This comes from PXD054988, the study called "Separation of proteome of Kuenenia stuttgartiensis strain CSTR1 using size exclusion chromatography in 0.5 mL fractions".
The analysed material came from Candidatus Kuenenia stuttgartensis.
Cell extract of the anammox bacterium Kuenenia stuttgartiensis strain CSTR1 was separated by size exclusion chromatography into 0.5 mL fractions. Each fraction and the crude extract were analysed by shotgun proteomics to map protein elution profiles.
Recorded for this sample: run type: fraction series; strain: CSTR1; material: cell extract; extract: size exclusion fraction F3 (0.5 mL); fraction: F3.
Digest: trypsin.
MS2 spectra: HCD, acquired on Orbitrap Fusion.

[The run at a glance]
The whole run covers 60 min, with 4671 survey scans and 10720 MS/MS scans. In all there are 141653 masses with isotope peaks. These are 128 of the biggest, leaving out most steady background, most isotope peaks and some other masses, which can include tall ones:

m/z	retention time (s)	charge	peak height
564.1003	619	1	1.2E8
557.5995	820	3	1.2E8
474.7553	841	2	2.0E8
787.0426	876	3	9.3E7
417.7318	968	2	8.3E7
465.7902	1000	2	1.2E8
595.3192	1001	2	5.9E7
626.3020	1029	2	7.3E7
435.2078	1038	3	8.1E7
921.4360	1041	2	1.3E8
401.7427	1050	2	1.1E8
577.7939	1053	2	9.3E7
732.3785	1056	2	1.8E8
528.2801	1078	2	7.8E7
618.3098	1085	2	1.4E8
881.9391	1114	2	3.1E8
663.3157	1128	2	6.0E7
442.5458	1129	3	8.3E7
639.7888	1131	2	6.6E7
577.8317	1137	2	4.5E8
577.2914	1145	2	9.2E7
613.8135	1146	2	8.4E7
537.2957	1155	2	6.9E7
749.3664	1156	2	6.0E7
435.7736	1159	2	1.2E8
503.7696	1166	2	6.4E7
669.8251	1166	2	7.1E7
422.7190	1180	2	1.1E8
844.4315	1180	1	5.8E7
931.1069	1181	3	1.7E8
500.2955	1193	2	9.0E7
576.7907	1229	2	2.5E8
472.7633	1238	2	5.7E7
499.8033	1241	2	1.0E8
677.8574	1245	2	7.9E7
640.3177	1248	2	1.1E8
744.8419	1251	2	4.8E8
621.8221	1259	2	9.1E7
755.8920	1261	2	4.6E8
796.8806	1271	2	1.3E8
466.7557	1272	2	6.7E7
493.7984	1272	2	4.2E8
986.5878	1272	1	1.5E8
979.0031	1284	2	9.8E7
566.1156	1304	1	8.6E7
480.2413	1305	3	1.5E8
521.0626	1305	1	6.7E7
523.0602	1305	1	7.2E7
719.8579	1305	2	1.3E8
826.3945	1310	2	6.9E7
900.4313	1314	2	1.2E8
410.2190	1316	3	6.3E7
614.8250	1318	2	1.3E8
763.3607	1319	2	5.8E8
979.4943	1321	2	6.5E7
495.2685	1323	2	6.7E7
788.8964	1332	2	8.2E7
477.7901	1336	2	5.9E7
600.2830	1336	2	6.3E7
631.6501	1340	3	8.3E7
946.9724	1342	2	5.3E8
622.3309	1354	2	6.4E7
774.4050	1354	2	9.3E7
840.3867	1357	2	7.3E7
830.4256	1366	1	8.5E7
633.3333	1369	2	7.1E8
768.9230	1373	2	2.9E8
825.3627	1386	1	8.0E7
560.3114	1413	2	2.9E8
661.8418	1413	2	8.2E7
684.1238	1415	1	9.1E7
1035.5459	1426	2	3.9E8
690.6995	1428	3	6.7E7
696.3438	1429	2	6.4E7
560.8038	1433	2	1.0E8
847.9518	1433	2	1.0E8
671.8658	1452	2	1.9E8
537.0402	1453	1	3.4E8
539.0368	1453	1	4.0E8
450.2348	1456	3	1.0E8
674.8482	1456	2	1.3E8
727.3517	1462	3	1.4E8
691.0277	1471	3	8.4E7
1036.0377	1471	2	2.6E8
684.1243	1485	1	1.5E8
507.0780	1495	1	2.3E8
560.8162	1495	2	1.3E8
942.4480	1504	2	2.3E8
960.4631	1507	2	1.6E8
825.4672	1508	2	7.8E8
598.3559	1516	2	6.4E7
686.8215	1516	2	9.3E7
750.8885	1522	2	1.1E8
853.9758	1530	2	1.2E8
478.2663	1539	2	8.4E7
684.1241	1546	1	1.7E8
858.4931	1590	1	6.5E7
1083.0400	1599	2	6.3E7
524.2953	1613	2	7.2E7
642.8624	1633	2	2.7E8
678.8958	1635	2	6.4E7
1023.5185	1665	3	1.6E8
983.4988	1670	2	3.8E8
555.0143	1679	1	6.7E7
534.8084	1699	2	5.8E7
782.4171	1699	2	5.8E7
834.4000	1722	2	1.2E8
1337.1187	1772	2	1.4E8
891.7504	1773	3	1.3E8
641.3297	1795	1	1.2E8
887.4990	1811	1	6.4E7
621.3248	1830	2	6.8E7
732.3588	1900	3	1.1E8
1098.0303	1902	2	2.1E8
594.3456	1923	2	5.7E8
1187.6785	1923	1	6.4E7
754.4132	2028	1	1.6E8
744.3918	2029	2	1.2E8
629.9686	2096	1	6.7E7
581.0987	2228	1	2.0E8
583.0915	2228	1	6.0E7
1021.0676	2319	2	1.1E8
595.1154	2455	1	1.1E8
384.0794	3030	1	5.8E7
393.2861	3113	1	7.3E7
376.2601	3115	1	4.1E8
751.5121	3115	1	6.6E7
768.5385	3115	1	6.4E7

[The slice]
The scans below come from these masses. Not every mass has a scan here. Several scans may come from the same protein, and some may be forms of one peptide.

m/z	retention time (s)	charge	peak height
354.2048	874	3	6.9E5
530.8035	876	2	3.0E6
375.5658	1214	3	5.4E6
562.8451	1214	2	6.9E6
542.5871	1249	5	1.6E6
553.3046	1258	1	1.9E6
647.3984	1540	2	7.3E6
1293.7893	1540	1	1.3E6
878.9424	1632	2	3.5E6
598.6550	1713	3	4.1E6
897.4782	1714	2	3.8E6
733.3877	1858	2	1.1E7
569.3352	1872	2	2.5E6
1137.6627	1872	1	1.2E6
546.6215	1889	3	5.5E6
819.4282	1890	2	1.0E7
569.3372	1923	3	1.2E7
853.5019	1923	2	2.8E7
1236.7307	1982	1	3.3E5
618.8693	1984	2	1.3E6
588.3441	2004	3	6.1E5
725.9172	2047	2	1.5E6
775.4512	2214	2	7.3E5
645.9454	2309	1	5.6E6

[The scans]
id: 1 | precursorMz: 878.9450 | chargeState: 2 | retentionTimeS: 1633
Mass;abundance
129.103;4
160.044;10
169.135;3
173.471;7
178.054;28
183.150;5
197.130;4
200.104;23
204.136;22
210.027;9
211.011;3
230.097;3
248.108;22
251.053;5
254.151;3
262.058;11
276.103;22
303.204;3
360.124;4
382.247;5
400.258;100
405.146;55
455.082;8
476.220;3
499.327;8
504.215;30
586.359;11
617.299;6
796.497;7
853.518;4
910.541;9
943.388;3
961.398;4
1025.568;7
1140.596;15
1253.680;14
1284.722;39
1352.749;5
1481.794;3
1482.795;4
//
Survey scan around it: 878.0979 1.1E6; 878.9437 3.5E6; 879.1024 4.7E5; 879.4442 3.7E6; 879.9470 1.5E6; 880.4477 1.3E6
Assignment: [Carbamidomethyl]-SMEVLDDGGPISVPVGK (70%)
Protein: ATP synthase subunit beta (atpD, Q1Q3H0, Kuenenia stuttgartiensis), if the peptide is right
Fragment assignments: 400.26 [y4], 405.15 [b3], 504.22 [b4], 248.11 [a2], 204.14 [y2], 276.10 [b2], 1140.60 [y12], 1253.68 [y13], 586.36 [y6], 910.54 [y10], 499.33 [y5], 796.50 [y8], 1025.57 [y11], 617.30 [b5], 1352.75 [y14], 382.25 [y4-H2O], 961.40 [b9], 853.52 [y9], 129.10 [y1-H2O], 1482.80 [y15 iso1], 197.13 [internal VP], 1481.79 [y15], 476.22 [a4], 303.20 [y3], 254.15 [internal PVG], 169.14 [internal VP-CO], 943.39 [b9-H2O]

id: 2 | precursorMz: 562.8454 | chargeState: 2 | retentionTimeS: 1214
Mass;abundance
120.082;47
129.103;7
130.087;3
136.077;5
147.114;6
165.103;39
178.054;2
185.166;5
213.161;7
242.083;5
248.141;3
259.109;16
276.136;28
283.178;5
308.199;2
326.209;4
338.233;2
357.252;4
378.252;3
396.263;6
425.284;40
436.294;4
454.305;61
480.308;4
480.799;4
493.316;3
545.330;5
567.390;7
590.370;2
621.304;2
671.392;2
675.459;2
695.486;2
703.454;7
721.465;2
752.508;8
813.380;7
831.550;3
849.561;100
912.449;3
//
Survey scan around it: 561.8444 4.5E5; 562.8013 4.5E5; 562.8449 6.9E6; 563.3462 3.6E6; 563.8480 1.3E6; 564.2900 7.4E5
Assignment: FQPGKLPPIK (99%)
Protein: ATP synthase subunit beta (atpD, Q1Q3H0, Kuenenia stuttgartiensis)
Fragment assignments: 849.56 [y8], 454.31 [y4], 120.08 [immonium F], 425.28 [y8²⁺], 276.14 [b2], 259.11 [b2-NH3], 752.51 [y7], 567.39 [y5], 129.10 [y1-H2O], 396.26 [internal PGKL], 147.11 [y1], 283.18 [internal PGK], 436.29 [y4-H2O], 480.80 [y9-NH3²⁺], 357.25 [y3], 248.14 [a2], 493.32 [internal PGKLP], 130.09 [y1-NH3], 695.49 [y6], 308.20 [internal LPP], 671.39 [b6], 590.37 [internal PGKLPP]

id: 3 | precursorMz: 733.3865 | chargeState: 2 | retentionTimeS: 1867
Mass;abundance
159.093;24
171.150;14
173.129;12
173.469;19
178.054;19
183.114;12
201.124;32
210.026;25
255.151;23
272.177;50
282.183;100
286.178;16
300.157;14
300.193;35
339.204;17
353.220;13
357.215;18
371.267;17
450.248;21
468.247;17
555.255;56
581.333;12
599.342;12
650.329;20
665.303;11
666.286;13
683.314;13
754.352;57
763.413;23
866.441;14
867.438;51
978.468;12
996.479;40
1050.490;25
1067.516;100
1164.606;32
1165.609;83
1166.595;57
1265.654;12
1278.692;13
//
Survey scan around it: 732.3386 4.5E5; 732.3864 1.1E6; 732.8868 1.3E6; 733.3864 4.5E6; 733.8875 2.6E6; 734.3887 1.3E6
Assignment: ISVVAEIAQHLGND (99%)
Protein: ATP synthase subunit beta (atpD, Q1Q3H0, Kuenenia stuttgartiensis)
Fragment assignments: 1067.52 [y10], 282.18 [b3-H2O], 754.35 [y7], 1166.60 [y11], 555.26 [y5], 867.44 [y8], 996.48 [y9], 300.19 [b3], 201.12 [b2], 1050.49 [y10-NH3], 450.25 [internal IAQH], 357.22 [internal SVVA], 286.18 [internal SVV], 300.16 [internal VAE], 666.29 [y6-NH3], 683.31 [y6], 581.33 [b11²⁺], 599.34 [b6], 183.11 [b2-H2O], 173.13 [a2], 978.47 [y9-H2O], 1265.65 [y12], 665.30 [y6-H2O]

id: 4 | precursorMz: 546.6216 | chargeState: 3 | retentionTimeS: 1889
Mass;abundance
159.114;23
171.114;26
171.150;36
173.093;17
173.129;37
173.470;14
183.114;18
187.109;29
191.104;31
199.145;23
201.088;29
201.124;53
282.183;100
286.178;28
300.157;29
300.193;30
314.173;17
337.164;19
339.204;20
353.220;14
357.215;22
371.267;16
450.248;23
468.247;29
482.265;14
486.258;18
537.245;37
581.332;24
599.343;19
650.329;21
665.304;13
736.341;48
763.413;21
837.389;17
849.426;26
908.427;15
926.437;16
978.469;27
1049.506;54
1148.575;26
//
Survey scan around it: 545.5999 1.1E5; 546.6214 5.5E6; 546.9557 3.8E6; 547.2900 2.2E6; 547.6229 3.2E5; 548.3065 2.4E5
Against scan 3, this peptide measures about 172.08 Da heavier. Shared peaks include that scan's b2, b3, b6 and b11²⁺. Moved by the same mass: scan 3's y7 to 926.44 (y9 here).
Assignment: ISVVAEIAQHLGNDTA (90%)
Protein: ATP synthase subunit beta (atpD, Q1Q3H0, Kuenenia stuttgartiensis)
Fragment assignments: 282.18 [b3-H2O], 201.12 [b2], 173.13 [a2], 191.10 [y2], 300.19 [b3], 300.16 [internal VAE], 286.18 [internal SVV], 581.33 [b11²⁺], 450.25 [internal IAQH], 357.22 [internal SVVA], 337.16 [internal AQH], 599.34 [b6], 183.11 [b2-H2O], 173.09 [y2-H2O], 837.39 [y8-H2O], 314.17 [internal AEI], 926.44 [y9], 908.43 [y9-H2O]

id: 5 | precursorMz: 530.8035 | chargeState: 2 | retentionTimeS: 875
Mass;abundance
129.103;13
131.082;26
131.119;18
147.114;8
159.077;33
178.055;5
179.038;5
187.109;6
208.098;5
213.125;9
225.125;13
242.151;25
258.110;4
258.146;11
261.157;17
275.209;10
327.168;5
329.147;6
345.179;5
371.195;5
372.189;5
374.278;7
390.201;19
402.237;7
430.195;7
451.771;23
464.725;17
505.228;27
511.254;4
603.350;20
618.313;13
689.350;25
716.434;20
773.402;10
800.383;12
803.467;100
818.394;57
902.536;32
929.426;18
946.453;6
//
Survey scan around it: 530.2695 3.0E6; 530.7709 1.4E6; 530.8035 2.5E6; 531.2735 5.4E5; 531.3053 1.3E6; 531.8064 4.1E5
Assignment: SAVSINDVKK (99%)
Protein: ATP synthase subunit beta (atpD, Q1Q3H0, Kuenenia stuttgartiensis)
Fragment assignments: 803.47 [y7], 159.08 [b2], 902.54 [y8], 131.08 [a2], 451.77 [y8²⁺], 603.35 [y5], 716.43 [y6], 129.10 [y1-H2O], 258.15 [b3], 275.21 [y2], 147.11 [y1], 402.24 [y7²⁺], 430.20 [internal SIND], 374.28 [y3], 329.15 [internal NDV], 187.11 [internal VS], 327.17 [b4-H2O], 345.18 [b4]
Likely co-fragmented peptide: IQEAIDEGGK/2 at m/z 530.27, with 242.15 [b2], 261.16 [y3], 371.20 [b3], 390.20 [y4], 505.23 [y5], 618.31 [y6], 689.35 [y7], 818.39 [y8], 946.45 [y9]

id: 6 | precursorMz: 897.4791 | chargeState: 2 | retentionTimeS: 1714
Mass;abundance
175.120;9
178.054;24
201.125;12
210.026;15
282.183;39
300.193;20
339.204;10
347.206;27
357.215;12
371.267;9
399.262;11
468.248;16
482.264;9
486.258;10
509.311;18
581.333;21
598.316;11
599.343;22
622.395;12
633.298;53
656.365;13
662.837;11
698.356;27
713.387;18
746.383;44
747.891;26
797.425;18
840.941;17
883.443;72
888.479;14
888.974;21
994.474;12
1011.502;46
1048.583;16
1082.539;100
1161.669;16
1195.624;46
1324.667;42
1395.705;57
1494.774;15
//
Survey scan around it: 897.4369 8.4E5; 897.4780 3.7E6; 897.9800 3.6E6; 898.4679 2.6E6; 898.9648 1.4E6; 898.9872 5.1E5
Relative to scan 4, this peptide measures about 156.10 Da heavier. Recurring here: that scan's b2, b3, b6 and b11²⁺. Shifted by that mass: scan 4's y2 to 347.21 (y3 here), y9 to 1082.54 (y10 here).
Assignment: ISVVAEIAQHLGNDTAR (99%)
Protein: ATP synthase subunit beta (atpD, Q1Q3H0, Kuenenia stuttgartiensis)
Fragment assignments: 1082.54 [y10], 883.44 [y8], 1395.71 [y13], 633.30 [y6], 1195.62 [y11], 1011.50 [y9], 746.38 [y7], 1324.67 [y12], 282.18 [b3-H2O], 698.36 [y13²⁺], 347.21 [y3], 747.89 [y14²⁺], 599.34 [b6], 581.33 [b11²⁺], 888.97 [precursor-NH3²⁺], 300.19 [b3], 797.43 [y15²⁺], 840.94 [y16²⁺], 1161.67 [b11], 1048.58 [b10], 1494.77 [y14], 888.48 [precursor-H2O²⁺], 201.13 [b2], 357.22 [internal SVVA], 994.47 [y9-NH3], 662.84 [y12²⁺], 399.26 [b4], 598.32 [y11²⁺], 175.12 [y1], 371.27 [a4]

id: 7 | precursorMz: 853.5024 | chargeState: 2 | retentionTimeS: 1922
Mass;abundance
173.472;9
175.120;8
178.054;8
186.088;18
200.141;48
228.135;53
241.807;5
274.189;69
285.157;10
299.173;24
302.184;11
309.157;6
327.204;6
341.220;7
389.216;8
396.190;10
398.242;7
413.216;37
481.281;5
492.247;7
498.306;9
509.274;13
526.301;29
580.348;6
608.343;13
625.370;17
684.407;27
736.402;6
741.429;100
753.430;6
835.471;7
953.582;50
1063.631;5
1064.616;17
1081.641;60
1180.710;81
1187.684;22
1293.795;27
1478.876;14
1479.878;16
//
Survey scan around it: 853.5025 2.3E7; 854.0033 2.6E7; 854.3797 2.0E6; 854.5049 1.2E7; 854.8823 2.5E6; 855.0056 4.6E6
Assignment: NIGQIVQVIGPVVDVR (99%)
Protein: ATP synthase subunit beta (atpD, Q1Q3H0, Kuenenia stuttgartiensis)
Fragment assignments: 741.43 [y7], 1180.71 [y11], 274.19 [y2], 1081.64 [y10], 228.14 [b2], 953.58 [y9], 200.14 [a2], 413.22 [b4], 526.30 [b5], 684.41 [y6], 1293.80 [y12], 299.17 [internal IGQ], 186.09 [internal GQ], 1064.62 [y10-NH3], 625.37 [b6], 1479.88 [y14 iso1], 1478.88 [y14], 608.34 [b6-NH3], 509.27 [b5-NH3], 396.19 [b4-NH3], 285.16 [b3], 498.31 [a5], 175.12 [y1], 389.22 [y3], 835.47 [b8-NH3], 398.24 [internal GQIV], 341.22 [internal QIV], 736.40 [b7-NH3], 753.43 [b7], 327.20 [internal VQV], 1063.63 [y10-H2O]

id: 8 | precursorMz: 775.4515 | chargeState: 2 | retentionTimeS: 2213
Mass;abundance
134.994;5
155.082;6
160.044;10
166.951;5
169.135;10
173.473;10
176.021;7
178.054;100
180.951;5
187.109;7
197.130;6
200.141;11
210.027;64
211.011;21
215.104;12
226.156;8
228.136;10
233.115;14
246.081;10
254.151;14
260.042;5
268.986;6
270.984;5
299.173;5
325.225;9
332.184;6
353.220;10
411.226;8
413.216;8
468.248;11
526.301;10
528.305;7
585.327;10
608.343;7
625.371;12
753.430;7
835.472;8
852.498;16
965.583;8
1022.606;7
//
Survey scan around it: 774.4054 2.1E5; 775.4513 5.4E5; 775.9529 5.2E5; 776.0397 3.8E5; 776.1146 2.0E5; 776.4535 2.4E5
Compared with scan 7, the neutral mass is about 156.10 Da lighter. Shared peaks include that scan's b2, b4, b5, b6 and b7. Moved by the same mass: that scan's y3 to 233.12 (y2 here), y6 to 528.31 (y5 here), y7 to 585.33 (y6 here).
Assignment: NIGQIVQVIGPVVDV (99%)
Protein: ATP synthase subunit beta (atpD, Q1Q3H0, Kuenenia stuttgartiensis)
Fragment assignments: 852.50 [b8], 254.15 [internal GPV], 233.12 [y2], 215.10 [y2-H2O], 625.37 [b6], 200.14 [a2], 585.33 [y6], 228.14 [b2], 526.30 [b5], 353.22 [internal GPVV], 835.47 [b8-NH3], 965.58 [b9], 411.23 [internal PVVD], 413.22 [b4], 1022.61 [b10], 753.43 [b7], 608.34 [b6-NH3], 528.31 [y5], 332.18 [y3], 299.17 [internal IGQ]

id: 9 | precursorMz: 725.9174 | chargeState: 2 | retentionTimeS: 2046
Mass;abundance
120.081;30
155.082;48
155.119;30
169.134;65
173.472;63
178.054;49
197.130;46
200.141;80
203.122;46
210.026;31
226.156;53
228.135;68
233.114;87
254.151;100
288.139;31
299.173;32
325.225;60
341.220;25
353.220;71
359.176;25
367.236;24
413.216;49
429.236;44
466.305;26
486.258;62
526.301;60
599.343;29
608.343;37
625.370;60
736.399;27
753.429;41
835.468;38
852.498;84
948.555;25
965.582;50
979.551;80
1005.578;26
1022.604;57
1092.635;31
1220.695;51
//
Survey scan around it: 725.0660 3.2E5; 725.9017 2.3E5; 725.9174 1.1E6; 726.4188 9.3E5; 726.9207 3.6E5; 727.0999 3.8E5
Relative to scan 8, this peptide measures about 99.07 Da lighter. Shared peaks include scan 8's b2, b4, b5, b6, b7, b8, b9 and b10. Moved by the same mass: scan 8's y3 to 233.11 (y2 here), y5 to 429.24 (y4 here), y6 to 486.26 (y5 here).
Assignment: NIGQIVQVIGPVVD (99%)
Protein: ATP synthase subunit beta (atpD, Q1Q3H0, Kuenenia stuttgartiensis)
Fragment assignments: 254.15 [internal GPV], 233.11 [y2], 852.50 [b8], 200.14 [a2], 353.22 [internal GPVV], 228.14 [b2], 169.13 [internal PV-CO], 486.26 [y5], 526.30 [b5], 625.37 [b6], 1022.60 [b10], 965.58 [b9], 413.22 [b4], 155.08 [internal GP], 197.13 [internal PV], 429.24 [y4], 753.43 [b7], 835.47 [b8-NH3], 608.34 [b6-NH3], 299.17 [internal IGQ], 599.34 [y6], 736.40 [b7-NH3], 1005.58 [b10-NH3], 341.22 [internal QIV], 948.56 [b9-NH3], 367.24 [internal VIGP]

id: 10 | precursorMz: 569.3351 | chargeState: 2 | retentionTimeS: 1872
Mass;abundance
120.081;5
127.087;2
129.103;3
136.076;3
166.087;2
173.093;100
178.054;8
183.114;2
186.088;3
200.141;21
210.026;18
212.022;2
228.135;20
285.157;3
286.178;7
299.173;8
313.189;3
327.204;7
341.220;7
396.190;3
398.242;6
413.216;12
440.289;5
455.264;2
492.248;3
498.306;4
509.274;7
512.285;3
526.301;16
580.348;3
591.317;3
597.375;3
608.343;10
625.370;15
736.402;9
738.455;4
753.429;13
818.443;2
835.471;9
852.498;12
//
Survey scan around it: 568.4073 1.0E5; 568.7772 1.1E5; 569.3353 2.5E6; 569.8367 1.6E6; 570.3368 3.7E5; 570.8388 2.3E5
Against scan 9, this peptide measures about 313.16 Da lighter. The peaks in common include that scan's b2, b4, b5, b6, b7 and b8. Shifted by that mass: scan 9's y5 to 173.09 (y2 here), y6 to 286.18 (y3 here).
Assignment: NIGQIVQVIGP (99%)
Protein: ATP synthase subunit beta (atpD, Q1Q3H0, Kuenenia stuttgartiensis)
Fragment assignments: 173.09 [y2], 200.14 [a2], 228.14 [b2], 526.30 [b5], 625.37 [b6], 753.43 [b7], 413.22 [b4], 852.50 [b8], 608.34 [b6-NH3], 835.47 [b8-NH3], 736.40 [b7-NH3], 299.17 [internal IGQ], 327.20 [internal VQV], 509.27 [b5-NH3], 341.22 [internal QIV], 286.18 [y3], 398.24 [internal GQIV], 440.29 [internal IVQV], 498.31 [a5], 186.09 [internal GQ], 285.16 [b3], 597.38 [a6], 396.19 [b4-NH3]

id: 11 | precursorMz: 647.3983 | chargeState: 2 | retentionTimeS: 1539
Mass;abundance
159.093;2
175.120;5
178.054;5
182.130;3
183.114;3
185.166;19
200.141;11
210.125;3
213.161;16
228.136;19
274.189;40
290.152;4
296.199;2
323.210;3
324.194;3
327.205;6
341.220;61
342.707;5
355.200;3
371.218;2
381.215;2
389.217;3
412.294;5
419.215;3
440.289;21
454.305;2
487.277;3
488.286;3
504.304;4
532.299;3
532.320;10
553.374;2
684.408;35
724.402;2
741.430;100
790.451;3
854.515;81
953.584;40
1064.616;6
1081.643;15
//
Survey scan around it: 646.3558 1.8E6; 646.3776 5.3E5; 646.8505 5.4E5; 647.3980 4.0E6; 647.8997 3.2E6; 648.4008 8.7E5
Relative to scan 7, this peptide measures about 412.21 Da lighter. Recurring here: scan 7's y1, y2, y3, y6, y7, y9 and y10. Moved by the same mass: that scan's b6 to 213.16 (b2 here), b7 to 341.22 (b3 here).
Assignment: IVQVIGPVVDVR (99%)
Protein: ATP synthase subunit beta (atpD, Q1Q3H0, Kuenenia stuttgartiensis)
Fragment assignments: 741.43 [y7], 854.52 [y8], 341.22 [b3], 274.19 [y2], 953.58 [y9], 684.41 [y6], 440.29 [b4], 185.17 [a2], 228.14 [internal VQ], 213.16 [b2], 1081.64 [y10], 200.14 [internal VQ-CO], 532.32 [y10-H2O²⁺], 327.21 [internal VQV], 1064.62 [y10-NH3], 412.29 [a4], 175.12 [y1], 342.71 [y6²⁺], 389.22 [y3], 488.29 [y4], 323.21 [b3-H2O], 324.19 [b3-NH3], 371.22 [y7²⁺], 553.37 [b5], 724.40 [y7-NH3], 296.20 [internal PVV]

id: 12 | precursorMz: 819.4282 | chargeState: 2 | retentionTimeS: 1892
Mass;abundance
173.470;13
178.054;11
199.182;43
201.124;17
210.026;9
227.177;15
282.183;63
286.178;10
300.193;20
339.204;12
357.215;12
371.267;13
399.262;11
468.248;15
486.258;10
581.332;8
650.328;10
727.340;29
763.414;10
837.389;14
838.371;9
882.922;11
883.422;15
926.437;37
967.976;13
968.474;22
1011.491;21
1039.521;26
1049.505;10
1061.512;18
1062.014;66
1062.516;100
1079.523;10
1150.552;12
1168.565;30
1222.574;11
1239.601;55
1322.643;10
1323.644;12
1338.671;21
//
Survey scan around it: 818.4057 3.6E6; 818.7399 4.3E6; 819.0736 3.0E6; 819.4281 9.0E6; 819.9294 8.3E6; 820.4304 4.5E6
The same neutral mass as scan 4, in a different charge state and at about the same time. The peaks in common include that scan's b2, b3, b11²⁺ and y9.
Assignment: ISVVAEIAQHLGNDTA (99%)
Protein: ATP synthase subunit beta (atpD, Q1Q3H0, Kuenenia stuttgartiensis)
Fragment assignments: 282.18 [b3-H2O], 1239.60 [y12], 926.44 [y9], 1168.57 [y11], 727.34 [y7], 1039.52 [y10], 1338.67 [y13], 300.19 [b3], 201.12 [b2], 837.39 [y8-H2O], 371.27 [a4], 1150.55 [y11-H2O], 357.22 [internal SVVA], 1222.57 [y12-NH3], 399.26 [b4], 286.18 [internal SVV], 838.37 [y8-NH3], 581.33 [b11²⁺]

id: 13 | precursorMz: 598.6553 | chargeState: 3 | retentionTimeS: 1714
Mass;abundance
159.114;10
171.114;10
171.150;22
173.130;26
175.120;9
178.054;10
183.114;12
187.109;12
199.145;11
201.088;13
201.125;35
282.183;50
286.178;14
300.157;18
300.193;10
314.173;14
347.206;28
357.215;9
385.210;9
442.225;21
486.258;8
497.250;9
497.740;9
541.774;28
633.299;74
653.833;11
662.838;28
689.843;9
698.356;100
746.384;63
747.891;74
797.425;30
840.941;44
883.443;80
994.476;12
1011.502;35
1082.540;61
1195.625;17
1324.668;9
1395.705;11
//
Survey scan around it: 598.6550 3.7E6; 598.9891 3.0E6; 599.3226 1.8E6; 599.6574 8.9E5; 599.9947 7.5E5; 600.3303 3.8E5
The same neutral mass as scan 6, in a different charge state and at about the same time. Shared peaks include scan 6's y11, y12, y12²⁺, y13, y13²⁺, y14²⁺, y15²⁺ and y16²⁺.
Assignment: ISVVAEIAQHLGNDTAR (99%)
Protein: ATP synthase subunit beta (atpD, Q1Q3H0, Kuenenia stuttgartiensis)
Fragment assignments: 698.36 [y13²⁺], 883.44 [y8], 747.89 [y14²⁺], 633.30 [y6], 746.38 [y7], 1082.54 [y10], 282.18 [b3-H2O], 840.94 [y16²⁺], 201.13 [b2], 1011.50 [y9], 797.43 [y15²⁺], 541.77 [y10²⁺], 347.21 [y3], 662.84 [y12²⁺], 173.13 [a2], 171.15 [internal VV-CO], 442.23 [y8²⁺], 300.16 [internal VAE], 1195.63 [y11], 286.18 [internal SVV], 314.17 [internal AEI], 201.09 [internal AE], 183.11 [b2-H2O], 994.48 [y9-NH3], 187.11 [internal SV], 199.15 [internal VV], 653.83 [y12-H2O²⁺], 1395.71 [y13], 300.19 [b3], 159.11 [internal SV-CO], 171.11 [internal VA], 497.25 [y9-H2O²⁺], 357.22 [internal SVVA], 175.12 [y1], 385.21 [internal AEIA], 497.74 [y9-NH3²⁺], 1324.67 [y12], 689.84 [y13-NH3²⁺]

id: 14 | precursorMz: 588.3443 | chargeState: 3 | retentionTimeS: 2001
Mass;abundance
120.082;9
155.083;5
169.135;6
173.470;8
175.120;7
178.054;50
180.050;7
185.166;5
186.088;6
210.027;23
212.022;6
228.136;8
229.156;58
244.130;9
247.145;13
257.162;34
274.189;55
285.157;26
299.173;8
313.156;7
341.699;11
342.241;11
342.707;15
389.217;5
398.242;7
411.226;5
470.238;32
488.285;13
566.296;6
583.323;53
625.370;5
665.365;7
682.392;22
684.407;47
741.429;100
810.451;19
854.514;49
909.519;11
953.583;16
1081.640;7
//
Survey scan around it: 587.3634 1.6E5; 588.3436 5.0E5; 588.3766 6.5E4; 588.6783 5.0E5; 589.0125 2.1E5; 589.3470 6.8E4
Assignment: [Carbamidomethyl]-NIGQIVQVIGPVVDVR (30%)
Protein: ATP synthase subunit beta (atpD, Q1Q3H0, Kuenenia stuttgartiensis), if the peptide is right
Fragment assignments: 741.43 [y7], 274.19 [y2], 583.32 [b5], 854.51 [y8], 684.41 [y6], 257.16 [a2], 470.24 [b4], 285.16 [b2], 682.39 [b6], 810.45 [b7], 953.58 [y9], 342.71 [y6²⁺], 488.29 [y4], 909.52 [b8], 228.14 [internal VQ], 299.17 [internal IGQ], 1081.64 [y10], 175.12 [y1], 665.37 [b6-NH3], 398.24 [internal GQIV], 186.09 [internal GQ], 566.30 [b5-NH3], 389.22 [y3], 155.08 [internal GP], 411.23 [internal PVVD]

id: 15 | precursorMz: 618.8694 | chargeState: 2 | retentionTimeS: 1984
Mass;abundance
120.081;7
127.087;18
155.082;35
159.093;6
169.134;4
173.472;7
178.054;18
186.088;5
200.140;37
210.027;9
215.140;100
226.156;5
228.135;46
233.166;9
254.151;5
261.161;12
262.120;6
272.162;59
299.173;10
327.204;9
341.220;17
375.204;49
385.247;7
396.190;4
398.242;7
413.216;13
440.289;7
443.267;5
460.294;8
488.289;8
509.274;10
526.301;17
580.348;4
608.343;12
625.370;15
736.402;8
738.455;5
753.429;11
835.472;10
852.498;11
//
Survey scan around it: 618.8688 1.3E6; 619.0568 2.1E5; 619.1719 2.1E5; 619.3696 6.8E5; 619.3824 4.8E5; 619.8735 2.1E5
Relative to scan 10, this peptide measures about 99.07 Da heavier. Recurring here: scan 10's b2, b4, b5, b6, b7 and b8. Moved by the same mass: scan 10's y2 to 272.16 (y3 here), y3 to 385.25 (y4 here).
Assignment: NIGQIVQVIGPV (99%)
Protein: ATP synthase subunit beta (atpD, Q1Q3H0, Kuenenia stuttgartiensis)
Fragment assignments: 215.14 [y2], 272.16 [y3], 228.14 [b2], 200.14 [a2], 155.08 [internal GP], 127.09 [internal GP-CO], 341.22 [internal QIV], 526.30 [b5], 625.37 [b6], 413.22 [b4], 608.34 [b6-NH3], 852.50 [b8], 753.43 [b7], 299.17 [internal IGQ], 835.47 [b8-NH3], 509.27 [b5-NH3], 327.20 [internal VQV], 736.40 [b7-NH3], 385.25 [y4], 398.24 [internal GQIV], 440.29 [internal IVQV], 186.09 [internal GQ], 254.15 [y3-H2O], 396.19 [b4-NH3]

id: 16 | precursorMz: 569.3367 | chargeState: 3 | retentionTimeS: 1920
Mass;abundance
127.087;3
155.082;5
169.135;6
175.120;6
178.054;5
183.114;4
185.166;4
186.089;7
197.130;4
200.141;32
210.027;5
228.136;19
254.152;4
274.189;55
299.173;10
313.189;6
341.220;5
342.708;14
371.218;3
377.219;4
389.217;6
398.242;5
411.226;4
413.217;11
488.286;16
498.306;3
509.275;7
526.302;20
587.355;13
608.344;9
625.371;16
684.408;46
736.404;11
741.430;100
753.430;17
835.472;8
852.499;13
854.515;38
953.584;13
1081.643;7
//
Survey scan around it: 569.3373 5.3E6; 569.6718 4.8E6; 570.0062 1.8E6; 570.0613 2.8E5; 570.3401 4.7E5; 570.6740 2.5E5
The same neutral mass as scan 7, at another charge and at about the same time. Recurring here: scan 7's b7, y1, y2, y3, y6, y7, y9 and y10.
Assignment: NIGQIVQVIGPVVDVR (99%)
Protein: ATP synthase subunit beta (atpD, Q1Q3H0, Kuenenia stuttgartiensis)
Fragment assignments: 741.43 [y7], 274.19 [y2], 684.41 [y6], 854.52 [y8], 200.14 [a2], 526.30 [b5], 228.14 [b2], 753.43 [b7], 625.37 [b6], 488.29 [y4], 342.71 [y6²⁺], 953.58 [y9], 852.50 [b8], 587.36 [y5], 413.22 [b4], 736.40 [b7-NH3], 299.17 [internal IGQ], 608.34 [b6-NH3], 835.47 [b8-NH3], 186.09 [internal GQ], 1081.64 [y10], 509.28 [b5-NH3], 389.22 [y3], 169.14 [internal PV-CO], 175.12 [y1], 398.24 [internal GQIV], 155.08 [internal GP], 341.22 [internal QIV], 254.15 [internal GPV], 411.23 [internal PVVD], 197.13 [internal PV], 127.09 [internal GP-CO], 498.31 [a5], 371.22 [y7²⁺]

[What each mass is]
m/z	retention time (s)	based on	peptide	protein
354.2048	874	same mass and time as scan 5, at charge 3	SAVSINDVKK	atpD
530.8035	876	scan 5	SAVSINDVKK	atpD
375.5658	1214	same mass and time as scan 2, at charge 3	FQPGKLPPIK	atpD
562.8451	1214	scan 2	FQPGKLPPIK	atpD
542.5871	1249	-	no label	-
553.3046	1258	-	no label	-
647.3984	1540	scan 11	IVQVIGPVVDVR	atpD
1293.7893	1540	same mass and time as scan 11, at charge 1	IVQVIGPVVDVR	atpD
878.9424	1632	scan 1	[Carbamidomethyl]-SMEVLDDGGPISVPVGK (uncertain)	atpD, if the peptide is right
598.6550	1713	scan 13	ISVVAEIAQHLGNDTAR	atpD
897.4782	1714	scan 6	ISVVAEIAQHLGNDTAR	atpD
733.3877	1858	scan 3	ISVVAEIAQHLGND	atpD
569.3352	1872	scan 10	NIGQIVQVIGP	atpD
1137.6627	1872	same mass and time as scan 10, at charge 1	NIGQIVQVIGP	atpD
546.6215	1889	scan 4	ISVVAEIAQHLGNDTA	atpD
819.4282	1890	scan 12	ISVVAEIAQHLGNDTA	atpD
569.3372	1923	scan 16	NIGQIVQVIGPVVDVR	atpD
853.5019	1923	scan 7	NIGQIVQVIGPVVDVR	atpD
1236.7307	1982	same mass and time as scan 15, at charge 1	NIGQIVQVIGPV	atpD
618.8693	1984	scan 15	NIGQIVQVIGPV	atpD
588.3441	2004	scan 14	[Carbamidomethyl]-NIGQIVQVIGPVVDVR (only a guess)	atpD, if the peptide is right
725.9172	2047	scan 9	NIGQIVQVIGPVVD	atpD
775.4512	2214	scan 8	NIGQIVQVIGPVVDV	atpD
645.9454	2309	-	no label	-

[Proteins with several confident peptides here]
- Scans 2, 3, 4, 5, 6, 7, 8, 9, 10, 11, 12, 13, 15 and 16: 11 peptides of ATP synthase subunit beta (atpD, Q1Q3H0, Kuenenia stuttgartiensis). These scans cover residues 8-43 and 45-61 of its 471 residues. Scans 1 and 14 may belong here too.